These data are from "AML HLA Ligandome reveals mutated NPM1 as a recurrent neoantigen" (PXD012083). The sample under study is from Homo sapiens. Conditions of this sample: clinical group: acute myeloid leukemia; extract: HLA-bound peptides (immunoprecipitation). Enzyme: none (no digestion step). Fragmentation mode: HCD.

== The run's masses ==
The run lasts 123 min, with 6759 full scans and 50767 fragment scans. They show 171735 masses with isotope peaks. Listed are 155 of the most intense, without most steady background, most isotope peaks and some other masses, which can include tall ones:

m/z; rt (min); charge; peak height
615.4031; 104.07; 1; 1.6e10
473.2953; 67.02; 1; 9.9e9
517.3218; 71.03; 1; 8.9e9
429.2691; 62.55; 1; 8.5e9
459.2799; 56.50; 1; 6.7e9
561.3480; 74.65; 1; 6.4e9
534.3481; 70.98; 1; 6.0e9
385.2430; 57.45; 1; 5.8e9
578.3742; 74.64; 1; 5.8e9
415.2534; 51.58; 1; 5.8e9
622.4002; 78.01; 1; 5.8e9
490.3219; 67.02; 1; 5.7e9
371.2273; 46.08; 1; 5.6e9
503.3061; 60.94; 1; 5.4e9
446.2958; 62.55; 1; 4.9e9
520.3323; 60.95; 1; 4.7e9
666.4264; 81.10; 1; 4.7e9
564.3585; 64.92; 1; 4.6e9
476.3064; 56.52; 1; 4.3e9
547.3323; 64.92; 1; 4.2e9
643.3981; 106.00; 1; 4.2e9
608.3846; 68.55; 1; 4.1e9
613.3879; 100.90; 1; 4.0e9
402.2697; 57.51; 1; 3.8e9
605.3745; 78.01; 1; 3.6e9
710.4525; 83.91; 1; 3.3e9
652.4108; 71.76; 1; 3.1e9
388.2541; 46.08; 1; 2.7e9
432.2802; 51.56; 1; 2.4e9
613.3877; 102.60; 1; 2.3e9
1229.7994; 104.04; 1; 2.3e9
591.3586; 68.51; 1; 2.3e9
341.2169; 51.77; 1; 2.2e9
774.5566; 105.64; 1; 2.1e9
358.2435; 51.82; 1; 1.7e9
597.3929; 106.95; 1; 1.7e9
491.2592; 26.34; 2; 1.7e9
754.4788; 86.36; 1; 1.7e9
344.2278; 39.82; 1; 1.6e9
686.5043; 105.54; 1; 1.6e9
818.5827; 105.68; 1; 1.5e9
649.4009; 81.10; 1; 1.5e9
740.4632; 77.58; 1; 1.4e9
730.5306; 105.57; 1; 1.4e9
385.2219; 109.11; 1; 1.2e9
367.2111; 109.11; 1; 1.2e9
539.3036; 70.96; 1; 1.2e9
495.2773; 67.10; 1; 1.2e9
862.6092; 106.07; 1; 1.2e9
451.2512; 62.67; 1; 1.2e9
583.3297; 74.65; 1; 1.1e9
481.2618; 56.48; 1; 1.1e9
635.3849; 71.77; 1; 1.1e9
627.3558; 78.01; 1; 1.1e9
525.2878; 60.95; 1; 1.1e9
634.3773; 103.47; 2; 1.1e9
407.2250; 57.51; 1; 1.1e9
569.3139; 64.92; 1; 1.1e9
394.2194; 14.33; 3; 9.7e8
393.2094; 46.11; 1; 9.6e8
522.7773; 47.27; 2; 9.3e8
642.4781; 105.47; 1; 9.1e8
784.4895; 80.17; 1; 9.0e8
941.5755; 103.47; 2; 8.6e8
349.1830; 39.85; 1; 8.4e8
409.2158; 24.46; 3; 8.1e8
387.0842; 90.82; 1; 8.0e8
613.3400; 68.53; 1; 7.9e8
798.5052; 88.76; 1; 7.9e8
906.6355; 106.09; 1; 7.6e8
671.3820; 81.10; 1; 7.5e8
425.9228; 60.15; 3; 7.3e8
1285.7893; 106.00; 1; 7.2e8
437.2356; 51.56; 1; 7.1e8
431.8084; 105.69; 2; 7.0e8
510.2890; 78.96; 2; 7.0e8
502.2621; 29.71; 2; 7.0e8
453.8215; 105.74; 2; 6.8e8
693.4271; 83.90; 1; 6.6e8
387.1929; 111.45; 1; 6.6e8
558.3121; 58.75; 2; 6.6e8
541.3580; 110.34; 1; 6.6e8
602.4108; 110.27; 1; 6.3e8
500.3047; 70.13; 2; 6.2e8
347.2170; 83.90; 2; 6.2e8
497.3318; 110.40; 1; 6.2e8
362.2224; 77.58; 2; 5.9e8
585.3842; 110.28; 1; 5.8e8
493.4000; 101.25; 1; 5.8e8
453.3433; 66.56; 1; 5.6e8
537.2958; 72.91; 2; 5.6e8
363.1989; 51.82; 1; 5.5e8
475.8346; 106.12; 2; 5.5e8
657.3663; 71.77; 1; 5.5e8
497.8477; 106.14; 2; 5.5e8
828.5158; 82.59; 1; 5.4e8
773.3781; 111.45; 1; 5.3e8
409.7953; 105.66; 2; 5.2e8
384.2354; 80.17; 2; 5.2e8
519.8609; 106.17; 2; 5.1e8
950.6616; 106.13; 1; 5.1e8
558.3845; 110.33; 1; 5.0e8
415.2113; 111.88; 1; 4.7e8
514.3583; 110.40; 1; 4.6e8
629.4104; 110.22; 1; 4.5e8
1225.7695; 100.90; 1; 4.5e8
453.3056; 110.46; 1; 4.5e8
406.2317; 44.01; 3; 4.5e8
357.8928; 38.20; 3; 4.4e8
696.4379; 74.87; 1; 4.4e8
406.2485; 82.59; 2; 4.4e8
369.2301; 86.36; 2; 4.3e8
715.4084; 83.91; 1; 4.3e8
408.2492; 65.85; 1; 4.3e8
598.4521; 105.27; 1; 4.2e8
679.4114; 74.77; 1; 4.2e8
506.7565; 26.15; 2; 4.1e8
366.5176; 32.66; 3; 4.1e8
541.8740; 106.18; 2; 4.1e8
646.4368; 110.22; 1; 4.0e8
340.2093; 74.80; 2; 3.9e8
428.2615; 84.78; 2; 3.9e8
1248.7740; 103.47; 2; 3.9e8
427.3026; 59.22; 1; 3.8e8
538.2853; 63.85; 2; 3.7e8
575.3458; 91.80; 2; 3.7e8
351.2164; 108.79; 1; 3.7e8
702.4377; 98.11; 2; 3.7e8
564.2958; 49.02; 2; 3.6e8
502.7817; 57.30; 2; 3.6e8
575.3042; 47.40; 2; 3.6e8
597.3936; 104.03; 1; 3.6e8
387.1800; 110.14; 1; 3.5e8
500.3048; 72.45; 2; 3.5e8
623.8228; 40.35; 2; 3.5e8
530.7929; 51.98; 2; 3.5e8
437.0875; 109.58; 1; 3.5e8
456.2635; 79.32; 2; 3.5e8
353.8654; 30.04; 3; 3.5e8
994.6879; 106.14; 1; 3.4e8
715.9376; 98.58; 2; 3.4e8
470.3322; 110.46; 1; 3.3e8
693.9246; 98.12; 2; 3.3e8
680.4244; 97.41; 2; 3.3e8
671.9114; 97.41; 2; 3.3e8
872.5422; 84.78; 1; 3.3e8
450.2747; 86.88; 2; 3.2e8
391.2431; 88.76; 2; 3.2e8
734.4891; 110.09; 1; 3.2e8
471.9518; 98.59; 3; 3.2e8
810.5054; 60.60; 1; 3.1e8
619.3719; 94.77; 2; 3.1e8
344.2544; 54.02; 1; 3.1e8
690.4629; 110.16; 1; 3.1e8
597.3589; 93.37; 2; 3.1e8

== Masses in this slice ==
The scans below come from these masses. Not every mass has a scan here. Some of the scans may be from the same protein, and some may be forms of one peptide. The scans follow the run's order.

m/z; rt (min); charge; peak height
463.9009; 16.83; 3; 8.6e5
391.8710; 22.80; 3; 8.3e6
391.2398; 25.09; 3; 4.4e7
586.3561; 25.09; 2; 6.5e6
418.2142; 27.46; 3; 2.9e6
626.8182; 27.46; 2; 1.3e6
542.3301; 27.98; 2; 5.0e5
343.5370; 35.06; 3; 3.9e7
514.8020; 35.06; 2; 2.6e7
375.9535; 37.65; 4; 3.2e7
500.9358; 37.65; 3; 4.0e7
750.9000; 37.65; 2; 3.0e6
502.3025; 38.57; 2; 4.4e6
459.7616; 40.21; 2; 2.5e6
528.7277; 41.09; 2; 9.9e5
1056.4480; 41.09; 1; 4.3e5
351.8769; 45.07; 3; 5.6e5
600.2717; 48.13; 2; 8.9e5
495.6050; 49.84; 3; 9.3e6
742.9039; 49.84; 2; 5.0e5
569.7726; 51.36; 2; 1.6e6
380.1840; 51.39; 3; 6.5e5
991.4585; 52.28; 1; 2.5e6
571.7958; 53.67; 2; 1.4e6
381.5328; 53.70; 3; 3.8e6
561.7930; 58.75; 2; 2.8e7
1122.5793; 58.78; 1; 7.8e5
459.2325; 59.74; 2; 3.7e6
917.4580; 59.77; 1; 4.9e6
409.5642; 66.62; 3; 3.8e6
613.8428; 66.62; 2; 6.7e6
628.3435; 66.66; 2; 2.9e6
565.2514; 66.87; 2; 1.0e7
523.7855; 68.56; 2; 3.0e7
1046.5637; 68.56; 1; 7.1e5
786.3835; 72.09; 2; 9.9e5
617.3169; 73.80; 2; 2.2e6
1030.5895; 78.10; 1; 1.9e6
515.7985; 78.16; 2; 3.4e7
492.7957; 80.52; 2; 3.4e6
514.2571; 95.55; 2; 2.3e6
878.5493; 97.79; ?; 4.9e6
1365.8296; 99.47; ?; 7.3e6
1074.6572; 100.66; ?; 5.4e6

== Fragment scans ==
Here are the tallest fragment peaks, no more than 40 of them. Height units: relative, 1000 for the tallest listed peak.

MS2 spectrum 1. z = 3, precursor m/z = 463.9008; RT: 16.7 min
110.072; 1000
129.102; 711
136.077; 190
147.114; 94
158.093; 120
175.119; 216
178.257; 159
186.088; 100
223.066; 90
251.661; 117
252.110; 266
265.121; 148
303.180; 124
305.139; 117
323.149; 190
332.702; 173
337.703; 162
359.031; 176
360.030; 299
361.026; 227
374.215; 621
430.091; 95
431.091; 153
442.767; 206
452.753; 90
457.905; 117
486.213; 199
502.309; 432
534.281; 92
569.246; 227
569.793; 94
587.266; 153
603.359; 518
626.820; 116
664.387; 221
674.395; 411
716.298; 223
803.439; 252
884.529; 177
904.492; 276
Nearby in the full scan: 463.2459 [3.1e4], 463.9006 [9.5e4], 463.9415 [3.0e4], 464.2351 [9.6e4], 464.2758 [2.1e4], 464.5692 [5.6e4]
First choice: HNAYTEATKAQR [near certain]
From: Splicing factor 3B subunit 3 (SF3B3, Q15393)
Marked peaks: immonium H 110.072, immonium Y 136.077, y1-NH3 158.093, y1 175.119, internal NA 186.088, y4++ 251.661, b2 252.110, internal YT 265.121, y2 303.180, b3-H2O 305.139, b3 323.149, y6++ 337.703, y3 374.215, y8++ 452.753, prec-H2O+++ 457.905, b4 486.213, y4 502.309, y9++ 534.281, b5-H2O 569.246, y10++ 569.793, b5 587.266, y5 603.359, y11++ 626.820, y6 674.395, b6 716.298, y7 803.439, y8 904.492

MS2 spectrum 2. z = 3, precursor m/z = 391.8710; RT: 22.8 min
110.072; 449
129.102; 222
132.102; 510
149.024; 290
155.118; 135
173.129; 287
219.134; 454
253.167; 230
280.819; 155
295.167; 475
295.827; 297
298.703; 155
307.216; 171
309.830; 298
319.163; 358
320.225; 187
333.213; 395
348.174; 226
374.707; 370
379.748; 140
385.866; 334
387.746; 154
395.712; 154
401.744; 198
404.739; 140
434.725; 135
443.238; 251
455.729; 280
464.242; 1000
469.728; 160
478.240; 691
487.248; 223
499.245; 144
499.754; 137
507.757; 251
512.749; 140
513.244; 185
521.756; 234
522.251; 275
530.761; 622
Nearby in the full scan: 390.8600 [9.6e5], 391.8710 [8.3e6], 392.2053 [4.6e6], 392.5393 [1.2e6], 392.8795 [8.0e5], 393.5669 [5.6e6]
First choice: LRMCRAHSSL [very likely]
From: Mitochondrial tRNA methylthiotransferase CDK5RAP1 (CDK5RAP1, Q96SZ6)
Marked peaks: immonium H 110.072, y1 132.102, y2 219.134, b2-NH3 253.167, prec-H2O+++ 385.866, b7++ 434.725, b8-NH3++ 469.728, b8++ 478.240, b9-H2O++ 512.749, b9-NH3++ 513.244, b9++ 521.756, y9-NH3++ 522.251, y9++ 530.761

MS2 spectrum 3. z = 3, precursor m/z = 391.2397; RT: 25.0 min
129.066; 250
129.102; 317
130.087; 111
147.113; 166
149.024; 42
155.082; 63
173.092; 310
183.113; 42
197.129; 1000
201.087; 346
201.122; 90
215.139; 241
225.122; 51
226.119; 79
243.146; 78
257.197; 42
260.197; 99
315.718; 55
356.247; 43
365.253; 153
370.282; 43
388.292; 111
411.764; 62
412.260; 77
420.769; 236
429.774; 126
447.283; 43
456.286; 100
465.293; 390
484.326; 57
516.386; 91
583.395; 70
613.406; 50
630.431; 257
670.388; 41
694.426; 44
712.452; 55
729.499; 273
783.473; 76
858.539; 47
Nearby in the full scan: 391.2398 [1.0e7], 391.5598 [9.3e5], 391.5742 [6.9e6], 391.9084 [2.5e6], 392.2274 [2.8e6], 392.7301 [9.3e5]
First choice: EIAEVNKKLK [near certain]
From: Mediator of RNA polymerase II transcription subunit 30 (MED30, Q96HR3)
Marked peaks: y1-H2O 129.102, y1-NH3 130.087, y1 147.113, internal AE-CO 173.092, internal AE 201.087, a2 215.139, b2-H2O 225.122, internal NK 243.146, internal KK 257.197, y2 260.197, y5++ 315.718, y6++ 365.253, y3-H2O 370.282, y3 388.292, y7-H2O++ 420.769, y7++ 429.774, y8-H2O++ 456.286, y8++ 465.293, internal NKKL 484.326, y4 516.386, y5-NH3 613.406, y5 630.431, y6 729.499, y7 858.539

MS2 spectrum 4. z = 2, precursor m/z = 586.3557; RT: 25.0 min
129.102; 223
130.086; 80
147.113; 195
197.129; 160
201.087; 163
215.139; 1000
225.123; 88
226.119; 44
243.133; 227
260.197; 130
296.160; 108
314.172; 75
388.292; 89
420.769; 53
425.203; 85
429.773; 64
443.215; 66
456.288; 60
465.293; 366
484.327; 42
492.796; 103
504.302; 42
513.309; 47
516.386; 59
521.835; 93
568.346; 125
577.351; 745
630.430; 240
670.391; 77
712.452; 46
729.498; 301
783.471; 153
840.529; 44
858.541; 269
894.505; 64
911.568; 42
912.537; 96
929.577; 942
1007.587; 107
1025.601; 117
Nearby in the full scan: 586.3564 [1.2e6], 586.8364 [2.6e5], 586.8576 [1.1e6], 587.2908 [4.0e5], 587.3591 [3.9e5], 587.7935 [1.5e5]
The same neutral mass as scan 3, at another charge and at about the same time. Recurring here: that scan's y2, y3, y4, y5, y6, y7, y7++ and y8++.
First choice: EIAEVNKKLK [near certain]
From: Mediator of RNA polymerase II transcription subunit 30 (MED30, Q96HR3)
Marked peaks: y1-H2O 129.102, y1-NH3 130.086, y1 147.113, internal AE 201.087, a2 215.139, b2-H2O 225.123, b2 243.133, y2 260.197, b3-H2O 296.160, b3 314.172, y3 388.292, y7-H2O++ 420.769, b4-H2O 425.203, y7++ 429.773, b4 443.215, y8-H2O++ 456.288, y8++ 465.293, internal NKKL 484.327, b9-H2O++ 504.302, b9++ 513.309, y4 516.386, y9++ 521.835, prec-H2O++ 577.351, y5 630.430, y6 729.498, y7-H2O 840.529, y7 858.541, b8-H2O 894.505, y8-H2O 911.568, y8 929.577, b9-H2O 1007.587, b9 1025.601

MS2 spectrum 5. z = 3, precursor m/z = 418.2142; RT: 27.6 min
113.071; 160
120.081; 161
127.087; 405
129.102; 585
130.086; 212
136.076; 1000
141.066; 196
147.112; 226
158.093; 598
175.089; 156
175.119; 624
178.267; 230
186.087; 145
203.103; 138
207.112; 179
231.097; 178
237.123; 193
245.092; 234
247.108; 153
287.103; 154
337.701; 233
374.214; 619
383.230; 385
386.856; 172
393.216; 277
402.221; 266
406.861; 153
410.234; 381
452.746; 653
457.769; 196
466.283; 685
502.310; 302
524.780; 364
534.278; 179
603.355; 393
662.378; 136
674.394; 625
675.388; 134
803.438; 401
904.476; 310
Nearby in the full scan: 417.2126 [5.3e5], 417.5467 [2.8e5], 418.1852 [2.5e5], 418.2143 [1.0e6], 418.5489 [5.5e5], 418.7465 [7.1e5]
Against scan 1, the neutral mass is about 137.06 Da lighter. Shared peaks include that scan's y4, y5, y6, y6++, y7, y8, y8++ and y9++. Shifted by that mass: that scan's b3 to 186.087 (b2 here).
First choice: NAYTEATKAQR [near certain]
From: Splicing factor 3B subunit 3 (SF3B3, Q15393)
Marked peaks: immonium Y 136.076, a2 158.093, y1 175.119, b2 186.087, internal TE-CO 203.103, internal TE 231.097, y6++ 337.701, y3 374.214, y7-H2O++ 393.216, y7++ 402.221, y8++ 452.746, y4 502.310, y9++ 534.278, y5 603.355, y6 674.394, y7 803.438, y8 904.476

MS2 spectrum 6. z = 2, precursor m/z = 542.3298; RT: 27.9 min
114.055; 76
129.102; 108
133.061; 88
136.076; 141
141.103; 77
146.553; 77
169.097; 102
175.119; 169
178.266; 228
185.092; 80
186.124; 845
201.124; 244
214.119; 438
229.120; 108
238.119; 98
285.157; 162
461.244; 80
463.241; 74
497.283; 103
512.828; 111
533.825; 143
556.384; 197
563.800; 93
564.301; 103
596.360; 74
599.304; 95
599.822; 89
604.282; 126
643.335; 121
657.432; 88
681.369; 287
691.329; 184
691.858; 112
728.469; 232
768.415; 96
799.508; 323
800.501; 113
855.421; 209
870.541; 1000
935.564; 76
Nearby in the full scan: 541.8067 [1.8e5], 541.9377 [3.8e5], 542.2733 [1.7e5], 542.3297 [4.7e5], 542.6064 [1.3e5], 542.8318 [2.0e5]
First choice: NVAAATPAIKK [near certain]
From: Death-inducer obliterator 1 (DIDO1, Q9BTC0)
Marked peaks: y1-H2O 129.102, internal PA-CO 141.103, internal PA 169.097, a2 186.124, b2 214.119, b3 285.157, y5 556.384, y6 657.432, y7 728.469, y8 799.508, y9 870.541

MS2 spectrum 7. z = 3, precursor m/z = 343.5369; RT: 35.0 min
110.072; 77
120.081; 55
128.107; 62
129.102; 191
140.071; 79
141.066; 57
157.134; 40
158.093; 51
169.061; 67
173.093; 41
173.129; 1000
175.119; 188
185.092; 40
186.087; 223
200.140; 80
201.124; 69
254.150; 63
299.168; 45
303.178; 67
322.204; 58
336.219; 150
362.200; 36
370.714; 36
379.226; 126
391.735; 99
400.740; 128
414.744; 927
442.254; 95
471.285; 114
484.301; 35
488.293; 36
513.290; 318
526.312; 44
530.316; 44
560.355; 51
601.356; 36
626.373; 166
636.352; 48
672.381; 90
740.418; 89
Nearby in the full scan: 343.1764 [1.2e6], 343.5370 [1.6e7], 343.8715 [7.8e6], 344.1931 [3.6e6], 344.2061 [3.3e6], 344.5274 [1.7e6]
First choice: SLANIARQR [near certain]
From: Symplekin (SYMPK, Q92797)
Marked peaks: y1-NH3 158.093, a2 173.129, y1 175.119, internal AN 186.087, b2 201.124, b3-H2O 254.150, y2 303.178, y5++ 322.204, y6-NH3++ 370.714, y6++ 379.226, y7++ 414.744, y3-NH3 442.254, y8++ 471.285, y4-NH3 513.290, y4 530.316, y5-NH3 626.373, y6-NH3 740.418

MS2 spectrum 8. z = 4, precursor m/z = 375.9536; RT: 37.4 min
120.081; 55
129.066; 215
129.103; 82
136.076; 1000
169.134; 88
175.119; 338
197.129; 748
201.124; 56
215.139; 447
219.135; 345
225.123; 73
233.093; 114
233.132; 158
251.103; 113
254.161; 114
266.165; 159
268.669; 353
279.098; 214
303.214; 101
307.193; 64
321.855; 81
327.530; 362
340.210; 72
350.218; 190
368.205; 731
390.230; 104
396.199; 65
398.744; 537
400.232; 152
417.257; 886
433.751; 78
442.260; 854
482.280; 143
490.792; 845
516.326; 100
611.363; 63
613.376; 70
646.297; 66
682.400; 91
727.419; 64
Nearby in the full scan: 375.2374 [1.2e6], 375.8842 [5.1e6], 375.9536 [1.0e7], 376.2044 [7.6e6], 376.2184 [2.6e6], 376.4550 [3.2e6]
First choice: EIYDPRNPVNKR [near certain]
From: Spliceosome-associated protein CWC27 homolog (CWC27, Q6UX04)
Marked peaks: immonium Y 136.076, internal PV-CO 169.134, y1 175.119, internal PV 197.129, a2 215.139, b2-H2O 225.123, internal YD-CO 251.103, internal PR 254.161, internal YD 279.098, y2 303.214, y5++ 307.193, y8+++ 327.530, internal PRN 368.205, y3-NH3 400.232, y3 417.257, y7-NH3++ 433.751, y8-NH3++ 482.280, y8++ 490.792, y4 516.326, y5 613.376, y6 727.419

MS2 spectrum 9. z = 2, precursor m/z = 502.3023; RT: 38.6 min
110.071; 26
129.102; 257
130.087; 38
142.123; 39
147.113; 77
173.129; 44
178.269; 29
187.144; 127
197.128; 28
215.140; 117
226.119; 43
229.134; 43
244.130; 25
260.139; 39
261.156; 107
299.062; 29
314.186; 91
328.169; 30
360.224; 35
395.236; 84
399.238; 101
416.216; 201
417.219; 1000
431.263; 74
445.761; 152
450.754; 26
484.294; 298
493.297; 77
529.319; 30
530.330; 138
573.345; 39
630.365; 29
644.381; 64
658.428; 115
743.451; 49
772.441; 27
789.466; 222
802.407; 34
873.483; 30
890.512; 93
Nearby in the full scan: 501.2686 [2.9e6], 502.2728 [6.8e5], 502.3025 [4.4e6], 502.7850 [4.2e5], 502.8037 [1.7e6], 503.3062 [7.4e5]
First choice: no peptide assigned

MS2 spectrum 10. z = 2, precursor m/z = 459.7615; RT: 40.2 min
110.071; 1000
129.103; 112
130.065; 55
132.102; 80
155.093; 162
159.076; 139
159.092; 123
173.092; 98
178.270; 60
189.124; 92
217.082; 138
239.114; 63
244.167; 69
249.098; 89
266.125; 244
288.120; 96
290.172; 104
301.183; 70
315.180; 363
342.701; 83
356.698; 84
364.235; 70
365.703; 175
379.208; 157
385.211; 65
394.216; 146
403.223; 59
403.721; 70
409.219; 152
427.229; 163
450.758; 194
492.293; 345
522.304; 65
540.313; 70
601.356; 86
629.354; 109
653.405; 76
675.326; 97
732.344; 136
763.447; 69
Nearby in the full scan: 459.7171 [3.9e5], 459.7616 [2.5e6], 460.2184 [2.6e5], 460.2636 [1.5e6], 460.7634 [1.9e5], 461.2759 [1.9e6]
First choice: HQIIHTGL [near certain]
From: Zinc finger protein 33B (ZNF33B, Q06732)
Marked peaks: immonium H 110.071, y1 132.102, internal TG 159.076, y2 189.124, internal HT 239.114, b2-NH3 249.098, b2 266.125, y3 290.172, b5++ 315.180, b6-H2O++ 356.698, internal IIH 364.235, b6++ 365.703, b3 379.208, b7-H2O++ 385.211, b7++ 394.216, y4-H2O 409.219, y4 427.229, prec-H2O++ 450.758, b4 492.293, y5-H2O 522.304, y5 540.313, a5 601.356, b5 629.354, y6 653.405, y7-H2O 763.447

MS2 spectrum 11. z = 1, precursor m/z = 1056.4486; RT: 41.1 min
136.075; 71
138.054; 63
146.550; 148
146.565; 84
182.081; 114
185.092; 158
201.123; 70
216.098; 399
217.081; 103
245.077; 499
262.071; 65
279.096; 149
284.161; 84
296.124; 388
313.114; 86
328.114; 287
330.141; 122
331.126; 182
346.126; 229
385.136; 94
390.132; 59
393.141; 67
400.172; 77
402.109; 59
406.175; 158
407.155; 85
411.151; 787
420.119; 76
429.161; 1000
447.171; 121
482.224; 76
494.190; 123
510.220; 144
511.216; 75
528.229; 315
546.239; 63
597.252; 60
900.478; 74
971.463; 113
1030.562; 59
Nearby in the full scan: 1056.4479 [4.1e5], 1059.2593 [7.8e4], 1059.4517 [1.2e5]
First choice: DETTVSQNY [near certain]
From: Protein transport protein Sec16A (SEC16A, O15027)
Marked peaks: immonium Y 136.075, y1 182.081, internal TV 201.123, internal SQ 216.098, a2 217.081, b2 245.077, y2 296.124, internal SQN 330.141, b3 346.126, y3-H2O 406.175, b4-H2O 429.161, b4 447.171, y4-NH3 494.190, y4 511.216, b5-H2O 528.229, b5 546.239

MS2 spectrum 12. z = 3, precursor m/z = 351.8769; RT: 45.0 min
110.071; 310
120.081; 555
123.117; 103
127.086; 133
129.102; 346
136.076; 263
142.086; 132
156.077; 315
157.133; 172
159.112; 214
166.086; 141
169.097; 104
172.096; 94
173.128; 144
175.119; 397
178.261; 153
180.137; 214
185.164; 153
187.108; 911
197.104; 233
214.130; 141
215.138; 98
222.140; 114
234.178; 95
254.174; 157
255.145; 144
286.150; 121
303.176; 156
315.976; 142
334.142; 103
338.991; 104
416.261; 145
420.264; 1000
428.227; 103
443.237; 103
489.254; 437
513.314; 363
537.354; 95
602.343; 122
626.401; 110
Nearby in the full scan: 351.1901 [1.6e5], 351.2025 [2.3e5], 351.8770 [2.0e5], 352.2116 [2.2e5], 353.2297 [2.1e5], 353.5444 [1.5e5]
First choice: DVGRIPLQR [near certain]
From: Lysine-specific demethylase 4C (KDM4C, Q9H3R0)
Marked peaks: y1 175.119, a2 187.108, y2-NH3 286.150, y2 303.176, y3 416.261, y7++ 420.264, b4 428.227, y4 513.314, y5 626.401

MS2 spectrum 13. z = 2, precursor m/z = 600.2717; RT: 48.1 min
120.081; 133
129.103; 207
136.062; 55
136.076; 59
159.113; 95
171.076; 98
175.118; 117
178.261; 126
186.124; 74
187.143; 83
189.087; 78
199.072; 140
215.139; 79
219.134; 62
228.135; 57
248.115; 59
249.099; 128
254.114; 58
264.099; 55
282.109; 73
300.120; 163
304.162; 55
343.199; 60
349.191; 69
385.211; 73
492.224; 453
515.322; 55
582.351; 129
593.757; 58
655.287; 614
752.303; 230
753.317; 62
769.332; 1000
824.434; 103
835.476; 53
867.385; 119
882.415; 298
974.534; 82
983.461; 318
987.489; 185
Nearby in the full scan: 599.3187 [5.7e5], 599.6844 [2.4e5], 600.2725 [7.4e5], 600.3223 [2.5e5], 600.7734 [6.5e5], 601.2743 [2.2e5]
First choice: ESTLNYGMER [near certain]
From: Coatomer subunit beta' (COPB2, P35606)
Marked peaks: immonium Y 136.076, y1 175.118, internal TL-CO 187.143, a2 189.087, b2-H2O 199.072, internal TL 215.139, internal LN 228.135, b3-H2O 300.120, y2 304.162, y4 492.224, y5 655.287, y6-NH3 752.303, y6 769.332, y7 882.415, y8 983.461

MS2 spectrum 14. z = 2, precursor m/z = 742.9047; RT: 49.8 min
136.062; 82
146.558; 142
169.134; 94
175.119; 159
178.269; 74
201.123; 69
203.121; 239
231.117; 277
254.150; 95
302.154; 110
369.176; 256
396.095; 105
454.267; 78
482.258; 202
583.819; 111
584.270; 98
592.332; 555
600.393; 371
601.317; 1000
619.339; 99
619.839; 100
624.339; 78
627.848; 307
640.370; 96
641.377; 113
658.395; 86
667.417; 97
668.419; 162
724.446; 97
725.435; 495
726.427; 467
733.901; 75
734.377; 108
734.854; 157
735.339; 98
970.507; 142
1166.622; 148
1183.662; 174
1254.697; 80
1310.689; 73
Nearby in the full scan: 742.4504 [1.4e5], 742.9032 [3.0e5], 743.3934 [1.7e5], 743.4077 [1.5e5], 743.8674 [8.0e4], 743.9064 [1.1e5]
First choice: MVAPVTGNDVGIRR [very likely]
From: Syntenin-1 (SDCBP, O00560)
Marked peaks: y1 175.119, internal VT 201.123, a2 203.121, b2 231.117, b3 302.154, y11-NH3++ 583.819, internal PVTGND 584.270, y11++ 592.332, y5 600.393, y12-NH3++ 619.339, y12-NH3++ iso1 619.839, y12++ 627.848, prec-H2O++ 733.901, y9-NH3 970.507, y11-NH3 1166.622, y11 1183.662, y12 1254.697, b13 1310.689

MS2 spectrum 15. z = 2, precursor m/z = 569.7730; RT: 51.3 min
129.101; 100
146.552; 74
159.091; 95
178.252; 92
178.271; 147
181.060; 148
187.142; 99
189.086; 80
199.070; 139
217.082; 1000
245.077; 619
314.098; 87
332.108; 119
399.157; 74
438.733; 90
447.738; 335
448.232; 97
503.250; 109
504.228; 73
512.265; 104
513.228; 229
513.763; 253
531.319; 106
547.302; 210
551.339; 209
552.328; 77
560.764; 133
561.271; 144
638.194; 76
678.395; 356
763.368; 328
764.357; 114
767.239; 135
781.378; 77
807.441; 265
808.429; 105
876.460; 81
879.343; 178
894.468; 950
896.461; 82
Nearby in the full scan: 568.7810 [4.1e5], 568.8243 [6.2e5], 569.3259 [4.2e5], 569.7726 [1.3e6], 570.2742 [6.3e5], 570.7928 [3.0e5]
First choice: DESEFRDKL [near certain]
From: Integrin alpha-V (ITGAV, P06756)
Marked peaks: a2 217.082, b2 245.077, b3-H2O 314.098, b3 332.108, y7-H2O++ 438.733, y7++ 447.738, y8-H2O++ 503.250, b8++ 504.228, y8++ 512.265, y4 531.319, internal FRDK 547.302, prec-H2O++ 560.764, prec-H2O++ iso1 561.271, y5 678.395, y6 807.441, y7-H2O 876.460, b7 879.343, y7 894.468

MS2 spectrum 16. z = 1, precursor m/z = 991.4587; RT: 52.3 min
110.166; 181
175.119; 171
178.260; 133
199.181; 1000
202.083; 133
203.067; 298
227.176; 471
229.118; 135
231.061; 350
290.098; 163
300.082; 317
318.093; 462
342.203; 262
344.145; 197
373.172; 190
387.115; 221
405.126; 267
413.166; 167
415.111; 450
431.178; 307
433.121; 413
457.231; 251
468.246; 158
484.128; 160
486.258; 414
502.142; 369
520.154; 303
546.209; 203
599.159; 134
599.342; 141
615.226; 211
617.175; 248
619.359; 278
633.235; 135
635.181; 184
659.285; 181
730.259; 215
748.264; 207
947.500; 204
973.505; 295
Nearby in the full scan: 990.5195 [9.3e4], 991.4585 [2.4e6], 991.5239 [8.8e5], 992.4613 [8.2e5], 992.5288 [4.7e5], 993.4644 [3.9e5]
First choice: IIDDSDSNL [toss-up]; alternatively ILDDSDSNL [toss-up]; alternatively DSDLLDSQV [long shot]
From: RanBP2-like and GRIP domain-containing protein 3 (RGPD3, A6NKT7) (or a close relative)
Marked peaks, taking the likeliest candidate: a2 199.181, b2 227.176, internal SDS 290.098, internal DDS-H2O 300.082, internal DDS 318.093, b3 342.203, internal IDD 344.145, internal DSDS 405.126, y4-NH3 431.178, internal DDSD 433.121, b4 457.231, y6-NH3 633.235, b6 659.285, y7-NH3 748.264
Likely also present: ATAELIMSR, charge 1, m/z 991.52; its peaks: y1 175.119, b4 373.172, b5 486.258, b6 599.342, y5 619.359

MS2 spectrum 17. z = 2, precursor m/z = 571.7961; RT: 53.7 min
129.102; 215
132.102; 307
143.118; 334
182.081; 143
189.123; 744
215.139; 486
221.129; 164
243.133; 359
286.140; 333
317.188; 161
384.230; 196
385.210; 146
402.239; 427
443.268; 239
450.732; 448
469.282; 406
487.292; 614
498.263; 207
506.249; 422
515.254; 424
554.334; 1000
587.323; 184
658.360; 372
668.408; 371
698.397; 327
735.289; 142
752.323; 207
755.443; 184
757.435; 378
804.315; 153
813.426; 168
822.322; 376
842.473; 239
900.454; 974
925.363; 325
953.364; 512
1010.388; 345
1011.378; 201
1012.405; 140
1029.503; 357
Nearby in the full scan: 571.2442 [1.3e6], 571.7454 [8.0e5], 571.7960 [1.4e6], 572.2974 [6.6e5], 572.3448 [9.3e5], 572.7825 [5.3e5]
First choice: IESDKFTRF [near certain]
From: Beta-adrenergic receptor kinase 1 (GRK2, P25098)
Marked peaks: a2 215.139, b2 243.133, y7++ 450.732, y8-H2O++ 506.249, y8++ 515.254, y5 698.397, y6 813.426, y7 900.454, y8 1029.503
Likely also present: DVAVVAGGLGRQ, charge 2, m/z 571.32; its peaks: b3 286.140, b4 385.210, y6 587.323, y7 658.360, y8 757.435

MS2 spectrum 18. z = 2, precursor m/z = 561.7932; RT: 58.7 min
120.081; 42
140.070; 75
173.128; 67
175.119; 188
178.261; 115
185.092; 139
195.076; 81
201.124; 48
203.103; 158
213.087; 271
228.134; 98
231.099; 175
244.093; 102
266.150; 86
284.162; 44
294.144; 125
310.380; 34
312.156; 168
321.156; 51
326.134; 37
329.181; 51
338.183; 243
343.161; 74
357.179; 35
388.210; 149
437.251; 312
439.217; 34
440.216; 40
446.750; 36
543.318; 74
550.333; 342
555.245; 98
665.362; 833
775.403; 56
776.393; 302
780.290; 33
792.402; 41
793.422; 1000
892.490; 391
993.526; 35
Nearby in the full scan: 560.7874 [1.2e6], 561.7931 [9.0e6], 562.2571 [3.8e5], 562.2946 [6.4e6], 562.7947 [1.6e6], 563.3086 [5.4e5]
First choice: ETVQDIVYR [near certain]
From: Mediator of RNA polymerase II transcription subunit 30 (MED30, Q96HR3)
Marked peaks: internal TV-CO 173.128, y1 175.119, internal TV 201.124, a2 203.103, b2-H2O 213.087, internal VQ 228.134, b2 231.099, internal QD 244.093, b3-H2O 312.156, y2-NH3 321.156, internal TVQ 329.181, y2 338.183, internal VQD 343.161, internal QDI 357.179, y6-H2O++ 388.210, y3 437.251, b4-H2O 440.216, y7++ 446.750, y4 550.333, b5-H2O 555.245, y5 665.362, y6-H2O 775.403, y6-NH3 776.393, y6 793.422, y7 892.490

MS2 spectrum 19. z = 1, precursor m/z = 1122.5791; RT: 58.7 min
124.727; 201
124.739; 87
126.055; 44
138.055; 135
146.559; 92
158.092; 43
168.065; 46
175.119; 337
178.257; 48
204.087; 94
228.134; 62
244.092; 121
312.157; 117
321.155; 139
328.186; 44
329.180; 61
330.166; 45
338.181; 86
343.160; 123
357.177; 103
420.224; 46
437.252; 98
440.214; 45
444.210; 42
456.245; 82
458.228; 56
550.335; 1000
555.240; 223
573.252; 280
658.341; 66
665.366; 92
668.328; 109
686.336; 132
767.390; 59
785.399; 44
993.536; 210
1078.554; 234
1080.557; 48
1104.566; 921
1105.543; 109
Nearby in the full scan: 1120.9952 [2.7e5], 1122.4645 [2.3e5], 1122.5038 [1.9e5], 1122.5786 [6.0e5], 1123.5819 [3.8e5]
The same neutral mass as scan 18, at another charge and at about the same time. Recurring here: that scan's y1, y2, y3, y4 and y5.
First choice: ETVQDIVYR [near certain]
From: Mediator of RNA polymerase II transcription subunit 30 (MED30, Q96HR3)
Marked peaks: y1 175.119, internal VQ 228.134, internal QD 244.092, internal DIV 328.186, internal TVQ 329.180, b3 330.166, y2 338.181, internal VQD 343.160, internal QDI 357.177, y3 437.252, b4-H2O 440.214, internal TVQD 444.210, internal VQDI 456.245, b4 458.228, y4 550.335, b5-H2O 555.240, b5 573.252, a6 658.341, y5 665.366, b6-H2O 668.328, b6 686.336, b7-H2O 767.390, b7 785.399, y8 993.536, prec-H2O 1104.566

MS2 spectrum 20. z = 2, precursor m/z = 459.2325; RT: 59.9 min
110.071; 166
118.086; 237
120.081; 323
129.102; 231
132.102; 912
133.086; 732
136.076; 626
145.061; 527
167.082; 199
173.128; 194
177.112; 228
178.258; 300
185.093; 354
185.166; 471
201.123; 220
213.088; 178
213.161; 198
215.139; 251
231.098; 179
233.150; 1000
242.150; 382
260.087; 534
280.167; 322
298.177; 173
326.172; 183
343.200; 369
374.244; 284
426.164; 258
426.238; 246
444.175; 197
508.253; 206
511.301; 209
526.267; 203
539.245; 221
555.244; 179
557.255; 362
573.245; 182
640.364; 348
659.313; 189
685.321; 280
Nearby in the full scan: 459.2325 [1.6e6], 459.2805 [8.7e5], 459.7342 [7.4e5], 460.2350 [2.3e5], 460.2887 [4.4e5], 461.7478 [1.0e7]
First choice: SGDPSIQTL [near certain]
From: Transmembrane protein 256 (TMEM256, Q8N2U0)
Marked peaks: y1 132.102, b2 145.061, internal PS-H2O 167.082, internal SI-CO 173.128, internal PS 185.093, internal SI 201.123, internal DP 213.088, y2-H2O 215.139, y2 233.150, internal IQ 242.150, b3 260.087, internal PSI-H2O 280.167, internal PSI 298.177, y3-H2O 343.200, b5-H2O 426.164, internal PSIQ 426.238, b5 444.175, b6-H2O 539.245, b6 557.255, y6-H2O 640.364, b7 685.321

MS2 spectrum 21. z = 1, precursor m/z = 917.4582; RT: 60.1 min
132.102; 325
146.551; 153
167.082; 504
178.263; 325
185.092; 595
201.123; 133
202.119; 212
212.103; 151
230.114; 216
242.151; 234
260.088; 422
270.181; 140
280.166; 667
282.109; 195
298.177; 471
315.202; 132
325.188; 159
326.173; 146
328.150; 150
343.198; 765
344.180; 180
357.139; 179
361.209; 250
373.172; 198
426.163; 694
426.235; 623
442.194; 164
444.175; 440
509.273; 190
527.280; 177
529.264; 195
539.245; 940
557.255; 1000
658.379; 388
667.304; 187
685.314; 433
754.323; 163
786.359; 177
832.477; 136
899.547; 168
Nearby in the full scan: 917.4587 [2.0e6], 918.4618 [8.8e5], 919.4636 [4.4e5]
The same neutral mass as scan 20, at another charge and at about the same time. Shared peaks include scan 20's b3, b5, b6, b7 and y1.
First choice: SGDPSIQTL [near certain]
From: Transmembrane protein 256 (TMEM256, Q8N2U0)
Marked peaks: y1 132.102, internal PS-H2O 167.082, internal PS 185.092, internal SI 201.123, internal QT-CO 202.119, internal QT-H2O 212.103, internal QT 230.114, internal IQ 242.151, b3 260.088, internal PSI-H2O 280.166, internal PSI 298.177, y3-H2O 343.198, b4 357.139, y3 361.209, b5-H2O 426.163, internal PSIQ 426.235, b5 444.175, internal PSIQT 527.280, a6 529.264, b6-H2O 539.245, b6 557.255, y6 658.379, b7-H2O 667.304, b7 685.314, b8 786.359

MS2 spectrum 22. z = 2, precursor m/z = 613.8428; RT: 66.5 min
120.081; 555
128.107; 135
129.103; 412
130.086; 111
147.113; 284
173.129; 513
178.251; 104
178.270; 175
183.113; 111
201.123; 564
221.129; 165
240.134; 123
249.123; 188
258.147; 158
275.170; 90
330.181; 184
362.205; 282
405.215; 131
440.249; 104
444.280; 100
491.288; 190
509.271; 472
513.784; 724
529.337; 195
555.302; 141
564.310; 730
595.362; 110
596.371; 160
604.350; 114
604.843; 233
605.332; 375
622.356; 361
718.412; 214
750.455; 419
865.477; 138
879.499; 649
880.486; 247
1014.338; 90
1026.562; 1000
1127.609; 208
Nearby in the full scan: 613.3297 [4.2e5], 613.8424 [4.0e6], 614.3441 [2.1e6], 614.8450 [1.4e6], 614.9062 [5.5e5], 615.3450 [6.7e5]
First choice: VTFEKIFSQK [near certain]
From: Beta-adrenergic receptor kinase 1 (GRK2, P25098)
Marked peaks: immonium F 120.081, y1-H2O 129.103, y1-NH3 130.086, y1 147.113, a2 173.129, b2-H2O 183.113, b2 201.123, internal TF-CO 221.129, internal TF 249.123, y2-NH3 258.147, y2 275.170, b3-H2O 330.181, y3 362.205, internal FEK 405.215, y7++ 440.249, y4 509.271, y8++ 513.784, y9-H2O++ 555.302, y9++ 564.310, y5-H2O 604.350, prec-H2O++ 604.843, b5 605.332, y5 622.356, b6 718.412, y6 750.455, b7 865.477, y7 879.499, y8 1026.562, y9 1127.609

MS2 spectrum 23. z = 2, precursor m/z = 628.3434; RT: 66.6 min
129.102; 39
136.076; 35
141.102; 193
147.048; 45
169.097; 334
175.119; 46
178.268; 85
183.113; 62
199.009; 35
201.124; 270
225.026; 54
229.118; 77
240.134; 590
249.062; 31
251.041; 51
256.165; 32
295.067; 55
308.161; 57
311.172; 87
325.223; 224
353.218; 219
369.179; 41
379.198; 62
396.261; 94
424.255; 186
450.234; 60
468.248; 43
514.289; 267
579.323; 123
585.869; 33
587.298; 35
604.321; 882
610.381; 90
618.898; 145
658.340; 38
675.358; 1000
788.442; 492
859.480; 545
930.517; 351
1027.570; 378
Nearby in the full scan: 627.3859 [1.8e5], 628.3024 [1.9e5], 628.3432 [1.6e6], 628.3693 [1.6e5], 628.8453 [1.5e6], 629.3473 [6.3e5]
First choice: EVPAAIAPFQGR [near certain]
From: Splicing factor 3B subunit 3 (SF3B3, Q15393)
Marked peaks: internal PA-CO 141.102, internal PA 169.097, y1 175.119, a2 201.124, b2 229.118, internal PAA 240.134, internal AAI 256.165, b3-H2O 308.161, internal PAAI 353.218, b4-H2O 379.198, internal PAAIA 424.255, b5-H2O 450.234, b5 468.248, y10++ 514.289, y5-NH3 587.298, y5 604.321, y6 675.358, y7 788.442, y8 859.480, y9 930.517, y10 1027.570

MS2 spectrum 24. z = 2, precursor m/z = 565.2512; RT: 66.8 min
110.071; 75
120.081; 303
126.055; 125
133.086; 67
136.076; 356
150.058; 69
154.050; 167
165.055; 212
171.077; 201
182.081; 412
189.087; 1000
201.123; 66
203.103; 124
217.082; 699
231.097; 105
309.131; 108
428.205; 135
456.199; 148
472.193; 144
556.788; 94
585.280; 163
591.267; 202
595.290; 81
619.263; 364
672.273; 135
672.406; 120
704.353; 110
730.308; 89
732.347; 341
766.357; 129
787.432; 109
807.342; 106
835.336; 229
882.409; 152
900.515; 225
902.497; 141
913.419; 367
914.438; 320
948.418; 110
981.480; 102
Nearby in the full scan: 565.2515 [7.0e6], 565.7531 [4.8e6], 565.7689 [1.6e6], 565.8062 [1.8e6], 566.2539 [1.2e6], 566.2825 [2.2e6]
First choice: SEFGNHYLY [near certain]
From: Splicing factor 3B subunit 3 (SF3B3, Q15393)
Marked peaks: immonium H 110.071, immonium F 120.081, immonium Y 136.076, y1 182.081, a2 189.087, b2 217.082, internal GNH 309.131, internal FGNH 456.199, internal GNHY 472.193, y4 595.290, b6 672.273, y6 766.357, a7 807.342, b7 835.336, y7 913.419, b8 948.418

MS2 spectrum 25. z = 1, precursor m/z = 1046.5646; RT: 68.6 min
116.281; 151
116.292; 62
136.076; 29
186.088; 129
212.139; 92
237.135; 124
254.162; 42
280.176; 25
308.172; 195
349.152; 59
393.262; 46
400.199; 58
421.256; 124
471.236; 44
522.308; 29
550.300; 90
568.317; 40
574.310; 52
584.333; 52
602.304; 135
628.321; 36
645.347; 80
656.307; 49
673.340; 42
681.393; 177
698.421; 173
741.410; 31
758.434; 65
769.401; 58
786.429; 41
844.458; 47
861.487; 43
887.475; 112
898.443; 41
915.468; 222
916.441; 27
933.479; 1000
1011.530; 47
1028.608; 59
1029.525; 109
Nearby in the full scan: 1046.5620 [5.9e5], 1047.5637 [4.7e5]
First choice: GQYPRALEL [near certain]
From: Sorting nexin-20 (SNX20, Q7Z614)
Marked peaks: immonium Y 136.076, b2 186.088, b3 349.152, a5 574.310, y5-NH3 584.333, b5 602.304, a6 645.347, b6-NH3 656.307, b6 673.340, y6-NH3 681.393, y6 698.421, a7 758.434, b7-NH3 769.401, b7 786.429, y7-NH3 844.458, y7 861.487, a8 887.475, b8-NH3 898.443, b8 915.468, prec-NH3 1029.525

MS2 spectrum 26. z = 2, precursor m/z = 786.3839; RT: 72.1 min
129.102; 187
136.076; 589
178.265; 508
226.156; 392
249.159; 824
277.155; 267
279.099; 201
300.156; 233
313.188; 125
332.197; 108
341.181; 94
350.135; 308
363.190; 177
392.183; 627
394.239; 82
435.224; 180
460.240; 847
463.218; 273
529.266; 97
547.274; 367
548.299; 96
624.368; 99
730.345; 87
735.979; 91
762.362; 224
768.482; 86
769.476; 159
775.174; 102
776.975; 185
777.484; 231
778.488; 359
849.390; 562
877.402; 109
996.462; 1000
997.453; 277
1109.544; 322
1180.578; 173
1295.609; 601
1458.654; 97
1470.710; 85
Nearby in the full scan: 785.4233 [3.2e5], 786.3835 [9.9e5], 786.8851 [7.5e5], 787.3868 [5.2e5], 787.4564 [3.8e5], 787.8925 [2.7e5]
First choice: LYDALFSSQSPKDT [near certain]
From: RanBP2-like and GRIP domain-containing protein 3 (RGPD3, A6NKT7) (or a close relative)
Marked peaks: immonium Y 136.076, internal PK 226.156, a2 249.159, b2 277.155, internal YD 279.099, internal DAL 300.156, internal SPK 313.188, internal ALF 332.197, internal PKD 341.181, internal YDA 350.135, y3 363.190, b3 392.183, a4 435.224, y4 460.240, b4 463.218, y5-H2O 529.266, y5 547.274, y7 762.362, y8 849.390, y9 996.462, y10 1109.544, y11 1180.578, y12 1295.609, y13 1458.654

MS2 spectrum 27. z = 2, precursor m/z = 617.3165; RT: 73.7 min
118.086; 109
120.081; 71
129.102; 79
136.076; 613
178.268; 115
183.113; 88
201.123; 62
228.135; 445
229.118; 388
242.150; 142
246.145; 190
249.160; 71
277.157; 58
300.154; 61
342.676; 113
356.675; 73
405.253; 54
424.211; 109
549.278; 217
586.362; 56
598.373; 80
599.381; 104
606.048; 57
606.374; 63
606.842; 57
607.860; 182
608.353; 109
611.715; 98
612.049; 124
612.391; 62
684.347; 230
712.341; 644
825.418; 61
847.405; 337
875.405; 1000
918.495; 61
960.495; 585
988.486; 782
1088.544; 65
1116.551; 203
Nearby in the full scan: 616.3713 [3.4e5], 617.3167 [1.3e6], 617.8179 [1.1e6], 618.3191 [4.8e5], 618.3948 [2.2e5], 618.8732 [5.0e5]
First choice: TRYQYYLQV [near certain]
From: Tyrosine-protein phosphatase non-receptor type 14 (PTPN14, Q15678)
Marked peaks: y1 118.086, immonium Y 136.076, y2-H2O 228.135, y2-NH3 229.118, internal LQ 242.150, y2 246.145, internal YL-CO 249.160, internal YL 277.157, b5++ 356.675, b4 549.278, a5 684.347, b5 712.341, a6 847.405, b6 875.405, a7 960.495, b7 988.486, b8 1116.551

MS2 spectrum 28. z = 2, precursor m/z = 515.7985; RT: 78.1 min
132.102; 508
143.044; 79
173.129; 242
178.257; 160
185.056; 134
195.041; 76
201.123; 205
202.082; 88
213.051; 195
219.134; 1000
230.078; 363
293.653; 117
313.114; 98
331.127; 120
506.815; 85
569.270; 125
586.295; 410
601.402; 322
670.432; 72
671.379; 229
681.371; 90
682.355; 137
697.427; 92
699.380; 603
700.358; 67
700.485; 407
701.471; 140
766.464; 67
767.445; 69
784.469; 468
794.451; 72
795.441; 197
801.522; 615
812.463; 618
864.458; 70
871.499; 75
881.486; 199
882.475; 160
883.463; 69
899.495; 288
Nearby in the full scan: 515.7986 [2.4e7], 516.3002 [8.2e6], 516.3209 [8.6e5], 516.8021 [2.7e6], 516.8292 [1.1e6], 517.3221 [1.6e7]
First choice: DNTVRIISL [near certain]
From: Splicing factor 3B subunit 3 (SF3B3, Q15393)
Marked peaks: y1 132.102, y2-H2O 201.123, a2 202.082, b2-NH3 213.051, y2 219.134, b2 230.078, b5++ 293.653, b3-H2O 313.114, b3 331.127, b5-NH3 569.270, b5 586.295, y5 601.402, b6-H2O 681.371, b6-NH3 682.355, b6 699.380, a7 784.469, b7-H2O 794.451, b7-NH3 795.441, y7 801.522, b7 812.463, a8 871.499, b8-H2O 881.486, b8-NH3 882.475, b8 899.495

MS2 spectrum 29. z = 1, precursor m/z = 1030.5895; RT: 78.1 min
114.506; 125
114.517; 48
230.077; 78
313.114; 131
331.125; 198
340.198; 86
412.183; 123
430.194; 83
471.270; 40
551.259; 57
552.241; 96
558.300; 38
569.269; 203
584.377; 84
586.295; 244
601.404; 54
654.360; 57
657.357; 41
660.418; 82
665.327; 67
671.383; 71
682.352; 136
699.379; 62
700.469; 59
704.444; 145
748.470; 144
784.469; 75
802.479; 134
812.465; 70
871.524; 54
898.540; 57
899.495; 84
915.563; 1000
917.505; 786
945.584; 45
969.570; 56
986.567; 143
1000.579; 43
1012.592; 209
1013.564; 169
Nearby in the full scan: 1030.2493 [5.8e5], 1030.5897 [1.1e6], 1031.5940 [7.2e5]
Same neutral mass as scan 28, at another charge and at about the same time. The peaks in common include that scan's b2, b3, b5, b6, b7, b8 and y5.
First choice: DNTVRIISL [near certain]
From: Splicing factor 3B subunit 3 (SF3B3, Q15393)
Marked peaks: b2 230.077, b3 331.125, b4-H2O 412.183, b4 430.194, internal NTVR 471.270, a5 558.300, b5-NH3 569.269, y5-NH3 584.377, b5 586.295, y5 601.404, a6 671.383, b6-NH3 682.352, b6 699.379, y6 700.469, a7 784.469, b7 812.465, y8-NH3 898.540, b8 899.495, y8 915.563, prec-NH3 1013.564

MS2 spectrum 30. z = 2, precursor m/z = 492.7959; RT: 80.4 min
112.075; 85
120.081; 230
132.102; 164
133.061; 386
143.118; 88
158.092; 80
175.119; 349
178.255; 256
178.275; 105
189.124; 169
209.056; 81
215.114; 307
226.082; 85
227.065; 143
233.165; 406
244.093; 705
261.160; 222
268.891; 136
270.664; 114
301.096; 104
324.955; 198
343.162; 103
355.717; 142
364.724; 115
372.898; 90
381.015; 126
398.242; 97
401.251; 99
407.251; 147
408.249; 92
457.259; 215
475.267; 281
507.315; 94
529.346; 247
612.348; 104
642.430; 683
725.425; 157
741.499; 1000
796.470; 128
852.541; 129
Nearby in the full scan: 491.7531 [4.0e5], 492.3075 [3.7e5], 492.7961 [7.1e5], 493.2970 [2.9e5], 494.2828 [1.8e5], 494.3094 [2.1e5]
First choice: DQVIRLAGL [near certain]
From: Tyrosine-protein phosphatase non-receptor type 14 (PTPN14, Q15678)
Marked peaks: y1 132.102, y2 189.124, b2-H2O 226.082, b2-NH3 227.065, b2 244.093, b3 343.162, y5 529.346, b5 612.348, y6 642.430, b6 725.425, y7 741.499, b7 796.470

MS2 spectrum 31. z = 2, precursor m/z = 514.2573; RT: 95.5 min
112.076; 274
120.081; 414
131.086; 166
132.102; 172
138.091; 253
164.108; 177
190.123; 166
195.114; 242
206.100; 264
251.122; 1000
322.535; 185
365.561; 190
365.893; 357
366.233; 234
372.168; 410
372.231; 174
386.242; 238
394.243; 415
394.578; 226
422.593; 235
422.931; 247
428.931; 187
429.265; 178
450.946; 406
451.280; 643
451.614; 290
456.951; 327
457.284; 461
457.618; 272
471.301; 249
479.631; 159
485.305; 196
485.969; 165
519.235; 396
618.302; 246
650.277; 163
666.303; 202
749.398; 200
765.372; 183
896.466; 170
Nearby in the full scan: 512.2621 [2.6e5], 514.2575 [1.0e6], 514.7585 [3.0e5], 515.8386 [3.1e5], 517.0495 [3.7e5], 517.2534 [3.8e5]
First choice: MFYAHFVL [very likely]
From: Double-strand-break repair protein rad21 homolog (RAD21, O60216)
Marked peaks: immonium F 120.081, y1 132.102, a2 251.122, b5 650.277, y6 749.398, y7 896.466

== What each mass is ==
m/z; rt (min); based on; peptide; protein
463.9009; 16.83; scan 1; HNAYTEATKAQR; SF3B3
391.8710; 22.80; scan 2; LRMCRAHSSL; CDK5RAP1
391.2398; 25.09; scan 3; EIAEVNKKLK; MED30
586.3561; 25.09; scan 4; EIAEVNKKLK; MED30
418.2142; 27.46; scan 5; NAYTEATKAQR; SF3B3
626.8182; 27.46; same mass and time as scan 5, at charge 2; NAYTEATKAQR; SF3B3
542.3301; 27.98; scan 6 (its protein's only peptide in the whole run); NVAAATPAIKK; DIDO1 (rests on one peptide)
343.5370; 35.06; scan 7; SLANIARQR; SYMPK
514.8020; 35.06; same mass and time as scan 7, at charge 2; SLANIARQR; SYMPK
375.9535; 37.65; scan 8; EIYDPRNPVNKR; CWC27
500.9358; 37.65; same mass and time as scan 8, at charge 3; EIYDPRNPVNKR; CWC27
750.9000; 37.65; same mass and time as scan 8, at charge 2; EIYDPRNPVNKR; CWC27
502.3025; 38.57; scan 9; unlabelled; -
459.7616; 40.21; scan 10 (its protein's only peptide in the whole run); HQIIHTGL; ZNF33B (rests on one peptide)
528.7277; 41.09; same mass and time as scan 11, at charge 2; DETTVSQNY; SEC16A
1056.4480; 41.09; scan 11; DETTVSQNY; SEC16A
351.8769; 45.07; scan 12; DVGRIPLQR; KDM4C
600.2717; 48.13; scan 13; ESTLNYGMER; COPB2
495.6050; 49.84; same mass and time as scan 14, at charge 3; MVAPVTGNDVGIRR; SDCBP
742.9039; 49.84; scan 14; MVAPVTGNDVGIRR; SDCBP
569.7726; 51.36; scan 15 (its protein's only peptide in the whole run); DESEFRDKL; ITGAV (rests on one peptide)
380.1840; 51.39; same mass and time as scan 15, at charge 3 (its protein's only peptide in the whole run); DESEFRDKL; ITGAV (rests on one peptide)
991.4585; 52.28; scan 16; IIDDSDSNL (I or L uncertain); RGPD3 (or a close relative)
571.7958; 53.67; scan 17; IESDKFTRF; GRK2
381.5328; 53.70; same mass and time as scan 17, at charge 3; IESDKFTRF; GRK2
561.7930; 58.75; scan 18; ETVQDIVYR; MED30
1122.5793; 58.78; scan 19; ETVQDIVYR; MED30
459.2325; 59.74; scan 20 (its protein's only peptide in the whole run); SGDPSIQTL; TMEM256 (rests on one peptide)
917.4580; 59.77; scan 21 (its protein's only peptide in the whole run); SGDPSIQTL; TMEM256 (rests on one peptide)
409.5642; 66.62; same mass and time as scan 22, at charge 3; VTFEKIFSQK; GRK2
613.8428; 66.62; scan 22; VTFEKIFSQK; GRK2
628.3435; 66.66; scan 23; EVPAAIAPFQGR; SF3B3
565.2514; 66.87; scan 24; SEFGNHYLY; SF3B3
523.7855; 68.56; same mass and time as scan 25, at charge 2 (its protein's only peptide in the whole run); GQYPRALEL; SNX20 (rests on one peptide)
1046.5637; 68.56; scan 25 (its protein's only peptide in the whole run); GQYPRALEL; SNX20 (rests on one peptide)
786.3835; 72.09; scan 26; LYDALFSSQSPKDT; RGPD3 (or a close relative)
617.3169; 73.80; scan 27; TRYQYYLQV; PTPN14
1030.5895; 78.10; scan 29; DNTVRIISL; SF3B3
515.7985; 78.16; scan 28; DNTVRIISL; SF3B3
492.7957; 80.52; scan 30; DQVIRLAGL; PTPN14
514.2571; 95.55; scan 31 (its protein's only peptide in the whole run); MFYAHFVL; RAD21 (rests on one peptide)
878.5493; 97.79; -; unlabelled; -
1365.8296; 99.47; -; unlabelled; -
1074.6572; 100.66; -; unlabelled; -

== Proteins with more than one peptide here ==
- Scans 1, 5, 23, 24, 28 and 29: 5 peptides of Splicing factor 3B subunit 3 (SF3B3, Q15393). These scans cover residues 351-359, 611-619, 804-815 and 947-958 of its 1217 residues.
- Scans 3, 4, 18 and 19: 2 peptides of Mediator of RNA polymerase II transcription subunit 30 (MED30, Q96HR3). These scans cover residues 39-47 and 141-150 of its 178 residues.
- Scans 16 and 26: 2 peptides of RanBP2-like and GRIP domain-containing protein 3 (RGPD3, A6NKT7). These scans cover residues 386-399 and 722-730 of its 1758 residues. Each could also come from a close relative.
- Scans 17 and 22: 2 peptides of Beta-adrenergic receptor kinase 1 (GRK2, P25098). These scans cover residues 53-62 and 166-174 of its 689 residues.
- Scans 27 and 30: 2 peptides of Tyrosine-protein phosphatase non-receptor type 14 (PTPN14, Q15678). These scans cover residues 114-122 and 136-144 of its 1187 residues.